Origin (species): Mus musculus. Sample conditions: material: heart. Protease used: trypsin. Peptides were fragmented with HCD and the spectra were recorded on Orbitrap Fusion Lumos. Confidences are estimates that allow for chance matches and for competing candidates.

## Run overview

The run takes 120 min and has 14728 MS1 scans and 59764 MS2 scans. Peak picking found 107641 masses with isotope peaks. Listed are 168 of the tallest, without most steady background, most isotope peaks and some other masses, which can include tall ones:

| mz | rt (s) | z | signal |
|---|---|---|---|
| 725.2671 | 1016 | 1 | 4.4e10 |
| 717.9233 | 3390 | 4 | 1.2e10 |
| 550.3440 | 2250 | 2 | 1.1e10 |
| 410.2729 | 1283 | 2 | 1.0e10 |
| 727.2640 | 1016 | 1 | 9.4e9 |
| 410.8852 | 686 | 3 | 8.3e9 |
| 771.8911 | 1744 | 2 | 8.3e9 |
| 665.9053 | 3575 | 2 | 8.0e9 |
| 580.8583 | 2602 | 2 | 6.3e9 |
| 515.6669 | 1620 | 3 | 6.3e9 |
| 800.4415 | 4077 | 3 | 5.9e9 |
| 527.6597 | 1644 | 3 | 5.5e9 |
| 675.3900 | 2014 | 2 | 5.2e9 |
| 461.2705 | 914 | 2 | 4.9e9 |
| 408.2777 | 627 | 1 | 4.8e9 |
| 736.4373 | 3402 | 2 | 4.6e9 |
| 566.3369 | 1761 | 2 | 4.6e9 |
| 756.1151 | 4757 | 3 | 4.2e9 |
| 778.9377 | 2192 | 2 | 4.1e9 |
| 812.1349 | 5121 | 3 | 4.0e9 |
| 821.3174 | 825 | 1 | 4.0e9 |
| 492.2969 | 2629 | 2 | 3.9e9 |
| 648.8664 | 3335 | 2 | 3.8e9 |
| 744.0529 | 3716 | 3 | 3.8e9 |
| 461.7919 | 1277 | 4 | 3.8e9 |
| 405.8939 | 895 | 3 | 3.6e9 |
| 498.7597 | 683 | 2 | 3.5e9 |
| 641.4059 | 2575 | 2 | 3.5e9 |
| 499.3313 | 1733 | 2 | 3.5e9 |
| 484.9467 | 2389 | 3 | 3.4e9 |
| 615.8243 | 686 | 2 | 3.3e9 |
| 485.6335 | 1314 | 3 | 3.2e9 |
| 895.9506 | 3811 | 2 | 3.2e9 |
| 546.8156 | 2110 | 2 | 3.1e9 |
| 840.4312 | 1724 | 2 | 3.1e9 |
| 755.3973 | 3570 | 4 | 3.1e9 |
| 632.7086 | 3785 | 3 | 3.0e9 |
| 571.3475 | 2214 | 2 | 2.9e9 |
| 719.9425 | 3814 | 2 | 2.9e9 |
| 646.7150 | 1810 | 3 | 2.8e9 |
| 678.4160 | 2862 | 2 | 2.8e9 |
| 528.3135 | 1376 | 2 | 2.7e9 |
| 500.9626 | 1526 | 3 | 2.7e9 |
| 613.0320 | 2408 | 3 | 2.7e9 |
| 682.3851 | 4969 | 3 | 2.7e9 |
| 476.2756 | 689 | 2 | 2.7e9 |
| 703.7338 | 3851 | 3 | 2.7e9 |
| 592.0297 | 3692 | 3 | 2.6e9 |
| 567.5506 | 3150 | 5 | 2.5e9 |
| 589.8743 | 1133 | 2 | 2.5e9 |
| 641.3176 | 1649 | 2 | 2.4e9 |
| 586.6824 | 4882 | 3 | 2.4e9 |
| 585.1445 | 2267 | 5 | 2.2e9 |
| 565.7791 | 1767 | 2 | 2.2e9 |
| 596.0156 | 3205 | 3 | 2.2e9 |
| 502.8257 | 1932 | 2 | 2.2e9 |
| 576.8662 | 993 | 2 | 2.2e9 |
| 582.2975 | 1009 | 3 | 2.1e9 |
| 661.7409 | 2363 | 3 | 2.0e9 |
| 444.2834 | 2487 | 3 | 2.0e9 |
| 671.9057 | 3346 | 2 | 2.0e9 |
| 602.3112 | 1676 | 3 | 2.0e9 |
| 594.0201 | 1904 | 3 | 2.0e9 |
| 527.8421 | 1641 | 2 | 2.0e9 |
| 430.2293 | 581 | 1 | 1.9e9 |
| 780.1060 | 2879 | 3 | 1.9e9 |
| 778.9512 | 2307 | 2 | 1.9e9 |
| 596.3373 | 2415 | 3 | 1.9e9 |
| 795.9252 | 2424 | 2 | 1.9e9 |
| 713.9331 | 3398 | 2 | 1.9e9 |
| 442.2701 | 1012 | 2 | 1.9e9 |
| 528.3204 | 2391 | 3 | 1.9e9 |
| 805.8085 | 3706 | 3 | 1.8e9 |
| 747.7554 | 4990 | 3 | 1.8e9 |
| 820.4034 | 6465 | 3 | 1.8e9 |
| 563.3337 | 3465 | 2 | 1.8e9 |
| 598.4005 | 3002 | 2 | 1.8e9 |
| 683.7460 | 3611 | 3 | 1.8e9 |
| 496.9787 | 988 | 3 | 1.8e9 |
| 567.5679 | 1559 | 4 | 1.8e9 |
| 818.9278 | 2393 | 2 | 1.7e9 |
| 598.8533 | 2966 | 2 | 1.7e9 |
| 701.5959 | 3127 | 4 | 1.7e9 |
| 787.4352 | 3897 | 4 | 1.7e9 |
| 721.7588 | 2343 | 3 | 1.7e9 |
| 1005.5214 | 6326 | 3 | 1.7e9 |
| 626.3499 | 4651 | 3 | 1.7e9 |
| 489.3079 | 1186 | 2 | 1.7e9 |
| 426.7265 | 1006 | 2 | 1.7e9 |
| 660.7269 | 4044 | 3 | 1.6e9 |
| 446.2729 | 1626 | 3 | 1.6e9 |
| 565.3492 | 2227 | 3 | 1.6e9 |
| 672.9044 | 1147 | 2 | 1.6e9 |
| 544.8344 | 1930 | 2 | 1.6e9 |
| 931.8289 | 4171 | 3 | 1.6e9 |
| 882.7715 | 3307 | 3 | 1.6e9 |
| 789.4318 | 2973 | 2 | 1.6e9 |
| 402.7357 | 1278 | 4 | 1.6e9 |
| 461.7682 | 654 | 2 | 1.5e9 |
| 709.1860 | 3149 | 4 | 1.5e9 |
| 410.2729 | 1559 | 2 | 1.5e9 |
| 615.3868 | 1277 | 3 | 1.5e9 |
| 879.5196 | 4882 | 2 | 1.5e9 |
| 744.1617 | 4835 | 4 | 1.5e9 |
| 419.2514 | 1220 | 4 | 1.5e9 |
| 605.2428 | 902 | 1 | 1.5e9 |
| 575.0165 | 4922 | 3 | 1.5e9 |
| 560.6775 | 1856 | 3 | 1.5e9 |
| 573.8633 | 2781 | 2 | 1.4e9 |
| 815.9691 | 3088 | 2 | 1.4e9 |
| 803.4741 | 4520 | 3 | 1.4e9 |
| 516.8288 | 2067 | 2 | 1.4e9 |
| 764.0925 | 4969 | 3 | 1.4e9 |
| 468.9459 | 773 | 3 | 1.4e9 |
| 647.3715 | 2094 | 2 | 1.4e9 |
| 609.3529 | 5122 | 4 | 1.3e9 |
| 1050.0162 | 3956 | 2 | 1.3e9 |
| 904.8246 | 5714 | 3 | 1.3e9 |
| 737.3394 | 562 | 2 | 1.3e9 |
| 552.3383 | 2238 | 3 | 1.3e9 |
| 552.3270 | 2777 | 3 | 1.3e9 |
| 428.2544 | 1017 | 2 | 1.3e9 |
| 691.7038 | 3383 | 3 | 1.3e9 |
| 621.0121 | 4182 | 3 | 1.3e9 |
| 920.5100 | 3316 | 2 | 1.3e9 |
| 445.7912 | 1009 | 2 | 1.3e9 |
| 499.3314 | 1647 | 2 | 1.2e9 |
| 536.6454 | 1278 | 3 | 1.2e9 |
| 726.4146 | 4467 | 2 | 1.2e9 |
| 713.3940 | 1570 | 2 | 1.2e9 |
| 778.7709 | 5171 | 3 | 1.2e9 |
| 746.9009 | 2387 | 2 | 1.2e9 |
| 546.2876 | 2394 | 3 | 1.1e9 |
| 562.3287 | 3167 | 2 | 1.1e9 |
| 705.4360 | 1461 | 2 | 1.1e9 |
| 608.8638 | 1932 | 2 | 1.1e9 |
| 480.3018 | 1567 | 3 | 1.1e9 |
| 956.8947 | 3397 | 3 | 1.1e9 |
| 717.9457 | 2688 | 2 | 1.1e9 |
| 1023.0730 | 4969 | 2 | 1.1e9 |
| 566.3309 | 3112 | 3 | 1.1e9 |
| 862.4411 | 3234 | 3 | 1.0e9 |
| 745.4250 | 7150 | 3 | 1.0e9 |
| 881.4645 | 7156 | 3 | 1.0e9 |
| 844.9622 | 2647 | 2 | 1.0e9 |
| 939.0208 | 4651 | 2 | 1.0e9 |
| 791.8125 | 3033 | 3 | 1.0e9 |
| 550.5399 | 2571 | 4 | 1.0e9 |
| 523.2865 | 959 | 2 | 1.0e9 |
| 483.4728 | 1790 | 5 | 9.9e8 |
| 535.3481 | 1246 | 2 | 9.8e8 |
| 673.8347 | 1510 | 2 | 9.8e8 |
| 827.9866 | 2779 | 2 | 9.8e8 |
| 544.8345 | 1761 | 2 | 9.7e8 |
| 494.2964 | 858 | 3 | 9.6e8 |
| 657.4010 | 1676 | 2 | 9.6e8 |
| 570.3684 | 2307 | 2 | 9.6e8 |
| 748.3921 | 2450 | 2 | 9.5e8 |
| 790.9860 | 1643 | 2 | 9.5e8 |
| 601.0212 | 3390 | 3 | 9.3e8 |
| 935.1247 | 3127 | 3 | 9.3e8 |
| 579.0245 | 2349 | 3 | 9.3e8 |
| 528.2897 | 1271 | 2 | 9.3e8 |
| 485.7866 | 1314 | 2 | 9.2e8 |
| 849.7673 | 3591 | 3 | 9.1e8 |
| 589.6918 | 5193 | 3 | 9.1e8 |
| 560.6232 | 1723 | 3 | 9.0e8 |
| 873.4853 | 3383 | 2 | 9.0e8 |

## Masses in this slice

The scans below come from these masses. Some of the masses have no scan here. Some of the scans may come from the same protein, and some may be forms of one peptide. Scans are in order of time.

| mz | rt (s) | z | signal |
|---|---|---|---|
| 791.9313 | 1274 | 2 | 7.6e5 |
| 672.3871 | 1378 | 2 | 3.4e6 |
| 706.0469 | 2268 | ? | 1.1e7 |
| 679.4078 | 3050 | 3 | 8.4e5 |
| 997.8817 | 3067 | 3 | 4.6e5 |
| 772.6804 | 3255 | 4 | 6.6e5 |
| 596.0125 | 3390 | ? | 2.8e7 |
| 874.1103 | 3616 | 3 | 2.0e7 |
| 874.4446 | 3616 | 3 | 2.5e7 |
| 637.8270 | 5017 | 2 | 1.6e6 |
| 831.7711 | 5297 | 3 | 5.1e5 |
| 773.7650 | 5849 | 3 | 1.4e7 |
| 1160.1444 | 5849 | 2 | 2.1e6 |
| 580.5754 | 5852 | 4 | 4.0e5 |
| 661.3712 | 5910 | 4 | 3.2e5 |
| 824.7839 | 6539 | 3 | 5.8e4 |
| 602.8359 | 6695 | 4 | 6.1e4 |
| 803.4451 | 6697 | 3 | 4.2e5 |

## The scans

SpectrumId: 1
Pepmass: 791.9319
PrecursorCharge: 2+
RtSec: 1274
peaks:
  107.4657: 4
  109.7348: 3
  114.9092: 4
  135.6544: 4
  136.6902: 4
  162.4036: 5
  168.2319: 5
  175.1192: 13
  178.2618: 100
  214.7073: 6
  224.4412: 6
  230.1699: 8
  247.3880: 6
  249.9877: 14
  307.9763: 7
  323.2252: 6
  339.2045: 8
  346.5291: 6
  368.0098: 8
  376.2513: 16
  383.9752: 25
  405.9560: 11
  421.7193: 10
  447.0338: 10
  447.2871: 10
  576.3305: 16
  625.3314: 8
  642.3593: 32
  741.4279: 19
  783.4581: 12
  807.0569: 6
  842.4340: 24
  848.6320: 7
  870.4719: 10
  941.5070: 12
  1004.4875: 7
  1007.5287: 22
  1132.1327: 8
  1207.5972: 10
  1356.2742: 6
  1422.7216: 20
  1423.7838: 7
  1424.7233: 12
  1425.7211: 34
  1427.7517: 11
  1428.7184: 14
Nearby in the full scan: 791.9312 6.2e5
Proposed peptide: (tmtpro)-AAEHEVPLQER (0.99)
Peak assignments: 175.1192 y1, 642.3593 y5, 741.4279 y6, 870.4719 y7, 1007.5287 y8, 1207.5972 y10, 376.2513 b1, 447.2871 b2, 576.3305 b3, 842.4340 b5, 421.7193 b5²⁺, 941.5070 b6, 625.3314 y5-NH3, 339.2045 int PLQ

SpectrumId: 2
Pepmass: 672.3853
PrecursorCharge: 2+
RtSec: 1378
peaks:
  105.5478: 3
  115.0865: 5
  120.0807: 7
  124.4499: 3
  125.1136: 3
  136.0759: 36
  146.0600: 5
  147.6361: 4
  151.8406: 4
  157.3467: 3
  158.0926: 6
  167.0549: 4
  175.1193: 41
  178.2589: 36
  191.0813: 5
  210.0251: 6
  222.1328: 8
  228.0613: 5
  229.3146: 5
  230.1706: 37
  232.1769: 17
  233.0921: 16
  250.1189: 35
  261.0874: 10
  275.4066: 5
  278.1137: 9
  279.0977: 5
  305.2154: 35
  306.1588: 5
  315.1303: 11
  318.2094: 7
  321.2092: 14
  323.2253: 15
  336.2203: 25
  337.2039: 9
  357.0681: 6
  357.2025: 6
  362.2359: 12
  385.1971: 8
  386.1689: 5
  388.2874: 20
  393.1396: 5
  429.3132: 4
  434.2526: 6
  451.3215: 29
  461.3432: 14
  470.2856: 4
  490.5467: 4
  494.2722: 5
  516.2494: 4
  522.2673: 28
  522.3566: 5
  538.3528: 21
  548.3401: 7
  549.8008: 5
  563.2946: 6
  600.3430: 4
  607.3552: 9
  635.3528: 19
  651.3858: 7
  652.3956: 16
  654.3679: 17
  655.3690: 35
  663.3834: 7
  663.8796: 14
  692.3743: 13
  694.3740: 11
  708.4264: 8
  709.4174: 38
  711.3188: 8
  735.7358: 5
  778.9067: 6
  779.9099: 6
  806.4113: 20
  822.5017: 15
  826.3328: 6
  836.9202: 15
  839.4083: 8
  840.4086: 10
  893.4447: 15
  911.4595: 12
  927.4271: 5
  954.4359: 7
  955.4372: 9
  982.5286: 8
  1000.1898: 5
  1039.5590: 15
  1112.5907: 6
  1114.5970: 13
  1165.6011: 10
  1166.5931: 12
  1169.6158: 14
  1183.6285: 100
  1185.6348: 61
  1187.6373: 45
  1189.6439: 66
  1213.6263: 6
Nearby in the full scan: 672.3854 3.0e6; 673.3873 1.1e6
Proposed peptide: (tmtpro)-GC(cam)LGNSK(tmtpro) (0.99)
Peak assignments: 451.3215 y1, 538.3528 y2, 652.3956 y3, 709.4174 y4, 822.5017 y5, 982.5286 y6, 362.2359 b1, 522.2673 b2, 635.3528 b3, 692.3743 b4, 806.4113 b5, 893.4447 b6, 494.2722 a2, 607.3552 a3, 663.3834 precursor-H2O²⁺, 305.2154 intact tag

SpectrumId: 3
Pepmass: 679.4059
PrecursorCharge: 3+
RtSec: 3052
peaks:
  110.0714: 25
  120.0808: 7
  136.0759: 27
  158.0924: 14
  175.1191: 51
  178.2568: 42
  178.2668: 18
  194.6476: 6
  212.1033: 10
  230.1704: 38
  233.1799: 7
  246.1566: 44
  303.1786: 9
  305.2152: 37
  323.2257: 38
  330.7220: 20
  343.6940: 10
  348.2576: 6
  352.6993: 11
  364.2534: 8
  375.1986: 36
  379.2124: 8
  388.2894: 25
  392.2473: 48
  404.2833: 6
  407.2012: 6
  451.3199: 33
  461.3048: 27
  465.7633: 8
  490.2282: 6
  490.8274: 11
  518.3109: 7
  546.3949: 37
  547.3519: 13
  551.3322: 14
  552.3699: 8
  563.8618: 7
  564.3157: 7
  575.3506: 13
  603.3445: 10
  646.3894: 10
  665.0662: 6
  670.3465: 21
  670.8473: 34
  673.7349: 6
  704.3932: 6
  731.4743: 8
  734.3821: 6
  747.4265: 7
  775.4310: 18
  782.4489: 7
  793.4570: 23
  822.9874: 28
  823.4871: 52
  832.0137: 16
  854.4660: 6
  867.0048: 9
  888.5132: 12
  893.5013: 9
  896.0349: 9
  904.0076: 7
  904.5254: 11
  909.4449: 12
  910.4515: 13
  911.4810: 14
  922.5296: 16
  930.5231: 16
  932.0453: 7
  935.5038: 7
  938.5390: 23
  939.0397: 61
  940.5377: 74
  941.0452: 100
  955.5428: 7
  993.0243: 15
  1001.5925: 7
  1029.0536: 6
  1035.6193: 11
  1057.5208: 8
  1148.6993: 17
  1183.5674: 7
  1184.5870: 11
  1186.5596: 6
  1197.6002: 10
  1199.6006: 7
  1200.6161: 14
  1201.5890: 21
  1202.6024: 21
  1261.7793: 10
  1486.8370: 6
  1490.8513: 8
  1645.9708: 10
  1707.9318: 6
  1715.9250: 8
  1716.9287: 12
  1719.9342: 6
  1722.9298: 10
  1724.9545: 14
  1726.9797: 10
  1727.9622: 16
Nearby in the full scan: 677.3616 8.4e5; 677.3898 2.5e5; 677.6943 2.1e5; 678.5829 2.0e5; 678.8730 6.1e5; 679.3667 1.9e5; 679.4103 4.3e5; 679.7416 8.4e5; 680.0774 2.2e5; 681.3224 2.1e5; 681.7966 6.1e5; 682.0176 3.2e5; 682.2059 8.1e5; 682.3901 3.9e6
Proposed peptide: (tmtpro)-SPNTAILIK(tmtpro)DEAR (0.99)
Peak assignments: 175.1191 y1, 246.1566 y2, 375.1986 y3, 490.2282 y4, 922.5296 y5, 1035.6193 y6, 518.3109 y6²⁺, 1148.6993 y7, 1261.7793 y8, 822.9874 y12²⁺, 392.2473 b1, 603.3445 b3, 704.3932 b4, 775.4310 b5, 888.5132 b6, 1001.5925 b7, 896.0349 b11²⁺, 158.0924 y1-NH3, 904.5254 y5-H2O, 364.2534 a1, 461.3048 a2, 575.3506 a3, 673.7349 precursor-NH3³⁺, 305.2152 intact tag, 823.4871 y12²⁺ M+1

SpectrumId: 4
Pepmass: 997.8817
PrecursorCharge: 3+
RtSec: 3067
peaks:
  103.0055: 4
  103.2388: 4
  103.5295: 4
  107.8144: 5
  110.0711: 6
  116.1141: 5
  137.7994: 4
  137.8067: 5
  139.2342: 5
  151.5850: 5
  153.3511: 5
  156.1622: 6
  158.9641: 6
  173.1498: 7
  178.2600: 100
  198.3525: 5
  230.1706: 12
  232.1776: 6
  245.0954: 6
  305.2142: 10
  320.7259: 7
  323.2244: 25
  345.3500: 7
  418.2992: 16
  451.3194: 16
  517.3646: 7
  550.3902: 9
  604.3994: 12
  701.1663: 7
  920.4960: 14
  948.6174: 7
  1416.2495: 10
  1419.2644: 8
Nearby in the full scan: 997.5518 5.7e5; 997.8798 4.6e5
Proposed peptide: no confident match

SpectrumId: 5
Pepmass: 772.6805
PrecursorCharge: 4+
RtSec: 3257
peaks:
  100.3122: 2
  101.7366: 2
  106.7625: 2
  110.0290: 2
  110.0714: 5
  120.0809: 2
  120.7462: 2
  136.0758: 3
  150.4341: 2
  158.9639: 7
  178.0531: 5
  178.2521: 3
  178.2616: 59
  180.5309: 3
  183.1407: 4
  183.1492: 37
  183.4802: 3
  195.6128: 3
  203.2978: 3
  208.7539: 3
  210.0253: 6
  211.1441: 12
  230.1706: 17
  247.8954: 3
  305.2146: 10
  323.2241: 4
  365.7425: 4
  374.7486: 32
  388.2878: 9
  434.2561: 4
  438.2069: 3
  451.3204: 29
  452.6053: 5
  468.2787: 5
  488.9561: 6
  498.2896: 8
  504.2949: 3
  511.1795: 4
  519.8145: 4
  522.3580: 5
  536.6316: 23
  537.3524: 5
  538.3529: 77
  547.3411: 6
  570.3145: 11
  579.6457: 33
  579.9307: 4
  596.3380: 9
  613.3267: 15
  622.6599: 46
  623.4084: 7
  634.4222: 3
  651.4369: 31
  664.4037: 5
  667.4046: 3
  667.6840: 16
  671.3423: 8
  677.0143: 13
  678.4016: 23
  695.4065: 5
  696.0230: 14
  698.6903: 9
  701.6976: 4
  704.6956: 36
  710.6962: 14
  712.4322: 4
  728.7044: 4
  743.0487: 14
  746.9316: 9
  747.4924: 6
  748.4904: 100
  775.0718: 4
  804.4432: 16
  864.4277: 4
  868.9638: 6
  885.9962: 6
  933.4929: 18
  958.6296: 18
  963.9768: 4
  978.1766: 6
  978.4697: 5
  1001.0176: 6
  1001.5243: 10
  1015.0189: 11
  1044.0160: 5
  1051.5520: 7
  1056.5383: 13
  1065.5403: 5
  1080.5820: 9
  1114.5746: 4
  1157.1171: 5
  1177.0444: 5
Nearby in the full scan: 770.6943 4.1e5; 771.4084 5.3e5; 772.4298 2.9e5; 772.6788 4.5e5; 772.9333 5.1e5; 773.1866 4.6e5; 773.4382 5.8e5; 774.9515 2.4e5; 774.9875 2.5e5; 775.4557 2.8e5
Proposed peptide: (tmtpro)-YQVNNK(tmtpro)HDEEYTPLPLSK(tmtpro) (0.99)
Peak assignments: 451.3204 y1, 538.3529 y2, 651.4369 y3, 748.4904 y4, 374.7486 y4²⁺, 958.6296 y6, 468.2787 b1, 596.3380 b2, 695.4065 b3, 678.4016 b6²⁺, 746.9316 b7²⁺, 498.2896 b7³⁺, 804.4432 b8²⁺, 536.6316 b8³⁺, 868.9638 b9²⁺, 579.6457 b9³⁺, 933.4929 b10²⁺, 622.6599 b10³⁺, 1015.0189 b11²⁺, 677.0143 b11³⁺, 1065.5403 b12²⁺, 710.6962 b12³⁺, 743.0487 b13³⁺, 365.7425 y4-H2O²⁺, 1056.5383 b12-H2O²⁺, 667.4046 a3, 183.1492 int PL-CO, 211.1441 int PL, 511.1795 int HDEE, 110.0714 H immonium, 136.0758 Y immonium, 305.2146 intact tag

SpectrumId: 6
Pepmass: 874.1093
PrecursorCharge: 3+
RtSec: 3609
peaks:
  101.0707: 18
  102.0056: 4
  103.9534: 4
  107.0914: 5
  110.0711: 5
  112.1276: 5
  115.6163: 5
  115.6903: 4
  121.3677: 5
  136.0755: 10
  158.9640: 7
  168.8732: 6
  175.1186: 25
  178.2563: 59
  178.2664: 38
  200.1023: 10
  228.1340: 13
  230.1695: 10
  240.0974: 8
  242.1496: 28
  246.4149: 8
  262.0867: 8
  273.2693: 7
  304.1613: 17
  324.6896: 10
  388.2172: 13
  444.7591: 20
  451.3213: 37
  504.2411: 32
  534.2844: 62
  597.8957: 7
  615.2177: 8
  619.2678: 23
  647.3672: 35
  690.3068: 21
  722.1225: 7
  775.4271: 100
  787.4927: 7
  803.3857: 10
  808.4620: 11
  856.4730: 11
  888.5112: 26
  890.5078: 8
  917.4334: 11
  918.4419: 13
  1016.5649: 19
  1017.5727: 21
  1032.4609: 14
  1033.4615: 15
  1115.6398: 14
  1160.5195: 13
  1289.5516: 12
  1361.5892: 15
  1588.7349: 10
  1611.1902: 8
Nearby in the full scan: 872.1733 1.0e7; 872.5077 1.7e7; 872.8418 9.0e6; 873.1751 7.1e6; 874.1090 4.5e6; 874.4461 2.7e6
Proposed peptide: (tmtpro)-NDLQLQVQAESEN(deam)LLDAEER as its M+1 isotope (0.65) or (tmtpro)-NDLQLQVQ(deam)AESENLLDAEER as its M+1 isotope (0.20)
Peak assignments (top candidate): 175.1186 y1, 304.1613 y2, 504.2411 y4, 619.2678 y5, 534.2844 b2, 647.3672 b3, 775.4271 b4, 888.5112 b5, 1016.5649 b6, 1115.6398 b7, 101.0707 Q immonium, 1017.5727 b6 M+1

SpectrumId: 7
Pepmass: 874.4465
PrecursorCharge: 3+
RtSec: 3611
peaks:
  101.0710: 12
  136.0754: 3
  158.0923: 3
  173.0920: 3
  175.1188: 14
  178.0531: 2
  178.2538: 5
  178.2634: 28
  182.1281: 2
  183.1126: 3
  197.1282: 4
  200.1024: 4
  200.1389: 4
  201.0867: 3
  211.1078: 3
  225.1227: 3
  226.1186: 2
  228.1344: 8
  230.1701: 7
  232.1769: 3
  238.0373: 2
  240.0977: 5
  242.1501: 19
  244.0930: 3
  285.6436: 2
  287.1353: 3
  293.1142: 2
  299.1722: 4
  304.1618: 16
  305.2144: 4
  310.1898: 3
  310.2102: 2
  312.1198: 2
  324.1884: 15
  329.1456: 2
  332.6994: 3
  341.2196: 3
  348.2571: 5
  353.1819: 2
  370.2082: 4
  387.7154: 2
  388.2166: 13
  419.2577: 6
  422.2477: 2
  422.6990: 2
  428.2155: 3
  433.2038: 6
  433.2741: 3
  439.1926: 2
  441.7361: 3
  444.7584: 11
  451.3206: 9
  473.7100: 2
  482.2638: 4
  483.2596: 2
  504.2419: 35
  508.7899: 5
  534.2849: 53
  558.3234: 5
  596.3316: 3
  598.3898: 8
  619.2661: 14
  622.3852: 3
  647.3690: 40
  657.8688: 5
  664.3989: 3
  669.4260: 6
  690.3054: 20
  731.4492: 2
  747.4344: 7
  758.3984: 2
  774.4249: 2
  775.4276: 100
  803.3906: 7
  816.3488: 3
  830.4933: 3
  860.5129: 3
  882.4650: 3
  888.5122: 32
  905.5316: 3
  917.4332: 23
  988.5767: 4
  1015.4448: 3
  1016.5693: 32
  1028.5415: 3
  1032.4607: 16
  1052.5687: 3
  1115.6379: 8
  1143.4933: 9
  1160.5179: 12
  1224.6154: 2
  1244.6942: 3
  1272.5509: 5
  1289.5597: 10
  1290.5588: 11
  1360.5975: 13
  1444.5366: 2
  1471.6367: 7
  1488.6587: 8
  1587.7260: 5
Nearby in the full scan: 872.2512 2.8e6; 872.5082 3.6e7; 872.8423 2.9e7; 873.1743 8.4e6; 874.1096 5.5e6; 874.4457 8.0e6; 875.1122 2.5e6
Proposed peptide: (tmtpro)-NDLQLQVQAESEN(deam)LLDAEER as its M+2 isotope (0.55) or (tmtpro)-NDLQLQVQAESENLLDAEER as its M+3 isotope (0.30) or (tmtpro)-NDLQLQVQ(deam)AESENLLDAEER as its M+2 isotope (0.05)
A deamidated peptide is hard to tell from a heavier isotope of the unmodified one.
Peak assignments (top candidate): 175.1188 y1, 304.1618 y2, 433.2038 y3, 504.2419 y4, 619.2661 y5, 419.2577 b1, 534.2849 b2, 647.3690 b3, 775.4276 b4, 888.5122 b5, 1016.5693 b6, 1115.6379 b7, 158.0923 y1-NH3, 287.1353 y2-NH3, 758.3984 b4-NH3, 747.4344 a4, 860.5129 a5, 988.5767 a6, 173.0920 int AE-CO, 200.1024 int QA, 200.1389 int QV-CO, 201.0867 int AE, 228.1344 int QV, 242.1501 int LQ, 299.1722 int VQA, 329.1456 int QAE, 341.2196 int LQV, 370.2082 int QLQ, 428.2155 int VQAE, 101.0710 Q immonium, 305.2144 intact tag

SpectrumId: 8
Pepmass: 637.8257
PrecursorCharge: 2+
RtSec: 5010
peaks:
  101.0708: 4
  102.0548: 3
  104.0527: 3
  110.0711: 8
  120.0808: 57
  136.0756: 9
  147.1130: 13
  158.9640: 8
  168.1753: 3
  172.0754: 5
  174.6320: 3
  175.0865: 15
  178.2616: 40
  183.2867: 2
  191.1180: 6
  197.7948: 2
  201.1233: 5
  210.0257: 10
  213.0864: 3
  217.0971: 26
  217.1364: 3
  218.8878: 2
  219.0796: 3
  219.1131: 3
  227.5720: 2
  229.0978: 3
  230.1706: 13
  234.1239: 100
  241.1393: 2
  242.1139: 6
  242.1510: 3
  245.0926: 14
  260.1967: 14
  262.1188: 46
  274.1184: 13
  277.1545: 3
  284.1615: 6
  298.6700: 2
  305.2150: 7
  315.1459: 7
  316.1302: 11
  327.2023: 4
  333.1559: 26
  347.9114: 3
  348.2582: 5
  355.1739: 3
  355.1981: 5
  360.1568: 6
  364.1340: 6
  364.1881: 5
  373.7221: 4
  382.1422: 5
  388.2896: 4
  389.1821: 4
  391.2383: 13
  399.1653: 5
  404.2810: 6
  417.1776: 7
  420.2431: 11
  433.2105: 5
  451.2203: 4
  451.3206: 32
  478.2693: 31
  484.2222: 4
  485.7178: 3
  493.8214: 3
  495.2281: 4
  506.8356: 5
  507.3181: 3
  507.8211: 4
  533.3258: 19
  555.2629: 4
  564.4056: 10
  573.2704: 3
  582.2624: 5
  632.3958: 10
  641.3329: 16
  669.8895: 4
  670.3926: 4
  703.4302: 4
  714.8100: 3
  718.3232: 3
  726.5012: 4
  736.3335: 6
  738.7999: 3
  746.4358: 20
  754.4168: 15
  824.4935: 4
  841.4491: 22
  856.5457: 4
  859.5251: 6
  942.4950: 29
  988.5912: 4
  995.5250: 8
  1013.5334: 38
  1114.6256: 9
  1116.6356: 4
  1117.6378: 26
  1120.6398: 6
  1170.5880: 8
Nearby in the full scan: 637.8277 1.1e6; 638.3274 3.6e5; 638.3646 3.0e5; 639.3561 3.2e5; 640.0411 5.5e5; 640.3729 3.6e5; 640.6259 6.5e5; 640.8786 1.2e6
Proposed peptide: unassigned

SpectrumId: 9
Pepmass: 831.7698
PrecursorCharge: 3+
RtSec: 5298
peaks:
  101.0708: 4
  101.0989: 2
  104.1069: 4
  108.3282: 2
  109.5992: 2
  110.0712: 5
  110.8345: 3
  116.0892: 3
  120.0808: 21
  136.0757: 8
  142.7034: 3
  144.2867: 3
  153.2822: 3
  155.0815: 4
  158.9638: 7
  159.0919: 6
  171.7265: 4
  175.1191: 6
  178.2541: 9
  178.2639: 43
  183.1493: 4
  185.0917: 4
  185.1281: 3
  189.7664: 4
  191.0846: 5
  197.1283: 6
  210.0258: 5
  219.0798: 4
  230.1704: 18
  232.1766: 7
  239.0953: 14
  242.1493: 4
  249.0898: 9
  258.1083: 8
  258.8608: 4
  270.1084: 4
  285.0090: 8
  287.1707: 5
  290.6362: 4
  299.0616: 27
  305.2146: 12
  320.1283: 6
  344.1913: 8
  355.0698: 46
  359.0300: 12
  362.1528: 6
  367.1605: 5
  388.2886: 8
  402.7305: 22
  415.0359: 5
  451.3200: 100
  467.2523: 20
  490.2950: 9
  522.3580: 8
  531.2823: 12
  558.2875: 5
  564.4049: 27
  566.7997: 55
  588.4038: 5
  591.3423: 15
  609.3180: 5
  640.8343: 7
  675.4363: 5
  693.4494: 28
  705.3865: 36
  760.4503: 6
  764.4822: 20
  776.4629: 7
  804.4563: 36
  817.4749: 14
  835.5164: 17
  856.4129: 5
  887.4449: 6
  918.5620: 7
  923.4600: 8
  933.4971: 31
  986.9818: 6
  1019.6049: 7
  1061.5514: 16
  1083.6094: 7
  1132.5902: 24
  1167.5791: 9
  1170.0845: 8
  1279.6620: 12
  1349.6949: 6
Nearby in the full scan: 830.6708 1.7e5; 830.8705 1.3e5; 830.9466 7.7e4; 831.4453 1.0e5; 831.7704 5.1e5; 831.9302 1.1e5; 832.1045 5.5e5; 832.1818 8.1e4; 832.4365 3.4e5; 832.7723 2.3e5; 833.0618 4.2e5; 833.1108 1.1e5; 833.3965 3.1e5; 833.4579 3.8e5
Proposed peptide: (tmtpro)-NATNVEQAFMTM(ox)AAEIK(tmtpro) (0.95) or (tmtpro)-NATNVEQAFM(ox)TMAAEIK(tmtpro) (0.05)
The doubt is over which residue is modified.
Peak assignments (top candidate): 451.3200 y1, 564.4049 y2, 693.4494 y3, 764.4822 y4, 835.5164 y5, 1083.6094 y7, 490.2950 b2, 591.3423 b3, 705.3865 b4, 804.4563 b5, 933.4971 b6, 1061.5514 b7, 1132.5902 b8, 1279.6620 b9, 675.4363 y3-H2O, 918.5620 y6-CH4SO, 1019.6049 y7-CH4SO, 776.4629 a5, 320.1283 int TM(ox)A, 101.0708 Q immonium, 120.0808 F immonium, 305.2146 intact tag

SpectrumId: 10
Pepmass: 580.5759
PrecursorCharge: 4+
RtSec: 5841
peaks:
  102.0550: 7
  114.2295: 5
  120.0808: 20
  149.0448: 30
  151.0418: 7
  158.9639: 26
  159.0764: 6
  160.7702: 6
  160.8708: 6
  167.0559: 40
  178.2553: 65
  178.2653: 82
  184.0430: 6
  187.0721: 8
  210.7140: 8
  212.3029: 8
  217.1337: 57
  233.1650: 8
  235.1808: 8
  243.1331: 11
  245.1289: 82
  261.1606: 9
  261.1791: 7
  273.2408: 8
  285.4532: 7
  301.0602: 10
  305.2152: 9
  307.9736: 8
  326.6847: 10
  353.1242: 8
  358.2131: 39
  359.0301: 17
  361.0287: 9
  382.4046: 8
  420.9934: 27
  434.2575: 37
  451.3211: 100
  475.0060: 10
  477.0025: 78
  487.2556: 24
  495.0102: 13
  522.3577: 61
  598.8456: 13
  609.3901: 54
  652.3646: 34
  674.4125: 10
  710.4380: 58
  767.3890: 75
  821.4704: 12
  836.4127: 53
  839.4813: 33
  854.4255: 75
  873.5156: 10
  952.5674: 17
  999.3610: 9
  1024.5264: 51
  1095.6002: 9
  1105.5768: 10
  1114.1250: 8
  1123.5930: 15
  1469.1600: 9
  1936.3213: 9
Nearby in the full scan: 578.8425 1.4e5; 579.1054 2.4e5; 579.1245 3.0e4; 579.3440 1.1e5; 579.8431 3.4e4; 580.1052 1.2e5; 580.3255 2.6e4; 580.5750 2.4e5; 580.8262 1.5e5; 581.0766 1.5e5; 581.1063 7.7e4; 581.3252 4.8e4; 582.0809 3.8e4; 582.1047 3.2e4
Proposed peptide: (tmtpro)-EFADSLGVPFLETSAK(tmtpro) (0.99)
Peak assignments: 451.3211 y1, 522.3577 y2, 609.3901 y3, 710.4380 y4, 839.4813 y5, 952.5674 y6, 598.8456 y8²⁺, 434.2575 b1, 652.3646 b3, 767.3890 b4, 854.4255 b5, 1024.5264 b7, 1123.5930 b8, 821.4704 y5-H2O, 836.4127 b5-H2O, 1105.5768 b8-H2O, 1095.6002 a8, 159.0764 int SA, 187.0721 int AD, 217.1337 int PF-CO, 233.1650 int FL-CO, 243.1331 int LE, 245.1289 int PF, 261.1606 int FL, 358.2131 int PFL, 487.2556 int PFLE, 102.0550 E immonium, 120.0808 F immonium, 305.2152 intact tag

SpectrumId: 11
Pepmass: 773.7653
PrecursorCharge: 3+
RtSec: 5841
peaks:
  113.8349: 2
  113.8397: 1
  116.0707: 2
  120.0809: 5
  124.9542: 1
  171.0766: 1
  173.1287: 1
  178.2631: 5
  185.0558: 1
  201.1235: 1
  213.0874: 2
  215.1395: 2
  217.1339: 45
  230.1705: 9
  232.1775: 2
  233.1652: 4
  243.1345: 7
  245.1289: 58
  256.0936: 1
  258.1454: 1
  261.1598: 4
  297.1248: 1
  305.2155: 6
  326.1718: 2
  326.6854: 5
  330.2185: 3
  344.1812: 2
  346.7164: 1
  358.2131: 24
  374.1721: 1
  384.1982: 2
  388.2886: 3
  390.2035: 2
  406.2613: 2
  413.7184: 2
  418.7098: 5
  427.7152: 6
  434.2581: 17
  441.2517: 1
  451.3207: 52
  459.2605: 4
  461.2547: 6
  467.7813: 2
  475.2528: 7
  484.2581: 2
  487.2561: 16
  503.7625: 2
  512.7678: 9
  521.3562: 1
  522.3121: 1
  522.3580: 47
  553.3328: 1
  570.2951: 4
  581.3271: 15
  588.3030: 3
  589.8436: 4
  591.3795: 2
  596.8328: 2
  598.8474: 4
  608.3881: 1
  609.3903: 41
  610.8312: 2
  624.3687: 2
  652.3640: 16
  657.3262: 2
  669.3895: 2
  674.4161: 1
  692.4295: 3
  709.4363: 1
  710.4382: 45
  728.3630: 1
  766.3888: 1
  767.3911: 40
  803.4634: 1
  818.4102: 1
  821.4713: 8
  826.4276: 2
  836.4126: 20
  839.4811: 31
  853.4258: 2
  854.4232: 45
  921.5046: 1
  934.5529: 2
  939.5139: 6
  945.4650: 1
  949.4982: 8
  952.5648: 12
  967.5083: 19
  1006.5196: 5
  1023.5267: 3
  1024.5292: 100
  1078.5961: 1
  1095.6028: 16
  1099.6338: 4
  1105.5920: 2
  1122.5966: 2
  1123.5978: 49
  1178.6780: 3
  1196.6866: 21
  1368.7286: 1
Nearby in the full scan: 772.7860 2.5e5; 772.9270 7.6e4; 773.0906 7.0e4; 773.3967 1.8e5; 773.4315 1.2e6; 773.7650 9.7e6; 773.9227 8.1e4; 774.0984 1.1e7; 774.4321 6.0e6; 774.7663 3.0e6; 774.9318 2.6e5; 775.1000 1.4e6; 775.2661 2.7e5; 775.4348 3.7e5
Same neutral mass as scan 10, at another charge and at about the same time. Recurring here: scan 10's b8, y1, y2, y3, y4, y5, y6 and y8²⁺.
Proposed peptide: (tmtpro)-EFADSLGVPFLETSAK(tmtpro) (0.99)
Peak assignments: 451.3207 y1, 522.3580 y2, 609.3903 y3, 710.4382 y4, 839.4811 y5, 952.5648 y6, 1099.6338 y7, 1196.6866 y8, 598.8474 y8²⁺, 434.2581 b1, 581.3271 b2, 652.3640 b3, 767.3911 b4, 854.4232 b5, 967.5083 b6, 1024.5292 b7, 1123.5978 b8, 591.3795 y3-H2O, 692.4295 y4-H2O, 346.7164 y4-H2O²⁺, 821.4713 y5-H2O, 934.5529 y6-H2O, 467.7813 y6-H2O²⁺, 1178.6780 y8-H2O, 589.8436 y8-H2O²⁺, 836.4126 b5-H2O, 949.4982 b6-H2O, 1006.5196 b7-H2O, 1105.5920 b8-H2O, 406.2613 a1, 553.3328 a2, 624.3687 a3, 826.4276 a5, 939.5139 a6, 1095.6028 a8, 173.1287 int SL-CO, 201.1235 int SL, 215.1395 int LE-CO, 217.1339 int PF-CO, 233.1652 int FL-CO, 243.1345 int LE, 245.1289 int PF, 258.1454 int SLG, 261.1598 int FL, 326.1718 int LET-H2O, 344.1812 int LET, 358.2131 int PFL, 390.2035 int FLE, 487.2561 int PFLE, 588.3030 int PFLET, 120.0809 F immonium, 305.2155 intact tag

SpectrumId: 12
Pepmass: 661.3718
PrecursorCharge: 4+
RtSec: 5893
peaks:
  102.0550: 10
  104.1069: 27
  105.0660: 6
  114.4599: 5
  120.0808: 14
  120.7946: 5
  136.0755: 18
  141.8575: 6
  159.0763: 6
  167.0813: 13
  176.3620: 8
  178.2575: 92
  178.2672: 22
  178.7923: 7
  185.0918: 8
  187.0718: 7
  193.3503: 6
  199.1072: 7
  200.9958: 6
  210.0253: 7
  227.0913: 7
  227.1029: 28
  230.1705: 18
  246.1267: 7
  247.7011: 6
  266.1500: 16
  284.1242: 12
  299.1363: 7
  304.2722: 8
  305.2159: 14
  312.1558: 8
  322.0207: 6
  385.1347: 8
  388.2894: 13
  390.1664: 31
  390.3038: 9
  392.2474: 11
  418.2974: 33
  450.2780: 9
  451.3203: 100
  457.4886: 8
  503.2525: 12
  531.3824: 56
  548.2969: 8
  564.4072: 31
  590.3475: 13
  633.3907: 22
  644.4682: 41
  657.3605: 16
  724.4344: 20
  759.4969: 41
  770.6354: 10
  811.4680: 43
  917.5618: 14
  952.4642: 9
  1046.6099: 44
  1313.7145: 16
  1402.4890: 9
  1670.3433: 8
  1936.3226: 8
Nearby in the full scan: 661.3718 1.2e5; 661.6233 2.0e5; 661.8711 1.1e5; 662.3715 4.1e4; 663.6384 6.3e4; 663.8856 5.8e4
Proposed peptide: (tmtpro)-ILIDTGEPSVPEYISC(cam)LK(tmtpro) (0.99)
Peak assignments: 451.3203 y1, 564.4072 y2, 724.4344 y3, 811.4680 y4, 1313.7145 y8, 657.3605 y8²⁺, 418.2974 b1, 531.3824 b2, 644.4682 b3, 759.4969 b4, 917.5618 b6, 1046.6099 b7, 390.3038 a1, 159.0763 int TG, 167.0813 int PS-H2O, 185.0918 int PS, 187.0718 int GE, 199.1072 int EP-CO, 227.1029 int EP, 284.1242 int GEP, 390.1664 int PEY, 503.2525 int PEYI, 102.0550 E immonium, 136.0755 Y immonium, 305.2159 intact tag

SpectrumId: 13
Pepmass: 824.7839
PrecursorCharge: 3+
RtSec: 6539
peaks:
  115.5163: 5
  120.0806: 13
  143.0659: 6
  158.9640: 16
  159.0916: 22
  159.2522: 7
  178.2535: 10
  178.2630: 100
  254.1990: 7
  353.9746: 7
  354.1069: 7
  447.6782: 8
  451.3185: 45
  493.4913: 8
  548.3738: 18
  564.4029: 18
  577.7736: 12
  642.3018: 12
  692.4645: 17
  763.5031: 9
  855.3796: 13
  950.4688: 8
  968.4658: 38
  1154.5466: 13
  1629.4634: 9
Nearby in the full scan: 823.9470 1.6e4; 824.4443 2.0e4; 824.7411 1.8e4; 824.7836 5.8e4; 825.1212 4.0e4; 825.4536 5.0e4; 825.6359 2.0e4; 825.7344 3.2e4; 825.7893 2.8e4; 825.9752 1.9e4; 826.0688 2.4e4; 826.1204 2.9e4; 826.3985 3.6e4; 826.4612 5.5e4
Proposed peptide: (tmtpro)-C(cam)SDSTLWEALEIAQLK(tmtpro) (0.90)
Peak assignments: 451.3185 y1, 564.4029 y2, 692.4645 y3, 763.5031 y4, 855.3796 b5, 968.4658 b6, 1154.5466 b7, 159.0916 W immonium

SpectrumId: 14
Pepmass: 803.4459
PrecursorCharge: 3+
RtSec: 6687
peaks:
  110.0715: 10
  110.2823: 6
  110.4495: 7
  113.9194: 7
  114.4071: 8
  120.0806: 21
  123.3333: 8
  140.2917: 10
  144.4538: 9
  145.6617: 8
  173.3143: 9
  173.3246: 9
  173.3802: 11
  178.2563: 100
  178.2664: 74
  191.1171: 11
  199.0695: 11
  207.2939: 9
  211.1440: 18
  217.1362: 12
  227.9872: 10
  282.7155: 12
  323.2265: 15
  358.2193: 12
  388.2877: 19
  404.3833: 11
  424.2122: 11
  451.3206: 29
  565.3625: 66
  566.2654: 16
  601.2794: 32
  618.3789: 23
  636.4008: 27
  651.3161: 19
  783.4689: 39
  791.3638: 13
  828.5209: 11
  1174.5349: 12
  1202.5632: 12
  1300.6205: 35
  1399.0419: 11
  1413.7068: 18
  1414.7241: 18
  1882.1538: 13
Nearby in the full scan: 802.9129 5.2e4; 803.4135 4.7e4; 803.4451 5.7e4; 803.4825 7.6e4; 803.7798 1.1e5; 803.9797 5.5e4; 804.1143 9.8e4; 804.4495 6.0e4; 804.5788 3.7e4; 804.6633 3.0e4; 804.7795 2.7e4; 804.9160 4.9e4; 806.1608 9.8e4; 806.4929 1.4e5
Proposed peptide: MLQEDELRDAVLLVFANK(tmtpro) (0.90)
Peak assignments: 451.3206 y1, 565.3625 y2, 636.4008 y3, 783.4689 y4, 601.2794 b10²⁺, 1300.6205 b11, 1413.7068 b12, 217.1362 a2, 120.0806 F immonium

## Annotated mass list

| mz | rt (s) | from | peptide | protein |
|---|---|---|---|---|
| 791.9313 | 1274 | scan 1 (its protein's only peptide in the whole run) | (tmtpro)-AAEHEVPLQER | Relch (rests on one peptide) |
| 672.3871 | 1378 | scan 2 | (tmtpro)-GC(cam)LGNSK(tmtpro) | Gnas |
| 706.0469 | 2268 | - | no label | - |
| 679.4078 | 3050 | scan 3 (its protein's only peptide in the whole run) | (tmtpro)-SPNTAILIK(tmtpro)DEAR | Srcin1 (rests on one peptide) |
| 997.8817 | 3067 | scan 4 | no label | - |
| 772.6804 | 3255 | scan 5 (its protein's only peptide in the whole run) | (tmtpro)-YQVNNK(tmtpro)HDEEYTPLPLSK(tmtpro) | Plaat3 (rests on one peptide) |
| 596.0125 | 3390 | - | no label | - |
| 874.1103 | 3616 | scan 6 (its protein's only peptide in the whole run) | (tmtpro)-NDLQLQVQAESEN(deam)LLDAEER as its M+1 isotope (uncertain) | Myh3 (rests on one peptide) |
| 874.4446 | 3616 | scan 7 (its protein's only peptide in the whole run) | (tmtpro)-NDLQLQVQAESEN(deam)LLDAEER as its M+2 isotope (uncertain) | Myh3 (rests on one peptide) |
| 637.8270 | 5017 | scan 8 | no label | - |
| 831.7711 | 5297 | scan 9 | (tmtpro)-NATNVEQAFMTM(ox)AAEIK(tmtpro) (site uncertain) | Rab1b |
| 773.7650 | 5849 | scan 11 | (tmtpro)-EFADSLGVPFLETSAK(tmtpro) | Rab1b |
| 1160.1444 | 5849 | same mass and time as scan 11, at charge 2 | (tmtpro)-EFADSLGVPFLETSAK(tmtpro) | Rab1b |
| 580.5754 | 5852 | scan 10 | (tmtpro)-EFADSLGVPFLETSAK(tmtpro) | Rab1b |
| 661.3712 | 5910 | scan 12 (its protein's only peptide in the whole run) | (tmtpro)-ILIDTGEPSVPEYISC(cam)LK(tmtpro) | Lactb2 (rests on one peptide) |
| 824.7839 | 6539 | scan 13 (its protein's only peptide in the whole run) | (tmtpro)-C(cam)SDSTLWEALEIAQLK(tmtpro) | Abcc8 (rests on one peptide) |
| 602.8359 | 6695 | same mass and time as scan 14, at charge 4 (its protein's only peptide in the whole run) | MLQEDELRDAVLLVFANK(tmtpro) | Arf5 (rests on one peptide) |
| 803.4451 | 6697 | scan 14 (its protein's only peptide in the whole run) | MLQEDELRDAVLLVFANK(tmtpro) | Arf5 (rests on one peptide) |

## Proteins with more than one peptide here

- Scans 9, 10 and 11: 2 peptides of Ras-related protein Rab-1B (Rab1b, Q9D1G1). These scans cover residues 138-170 of its 201 residues.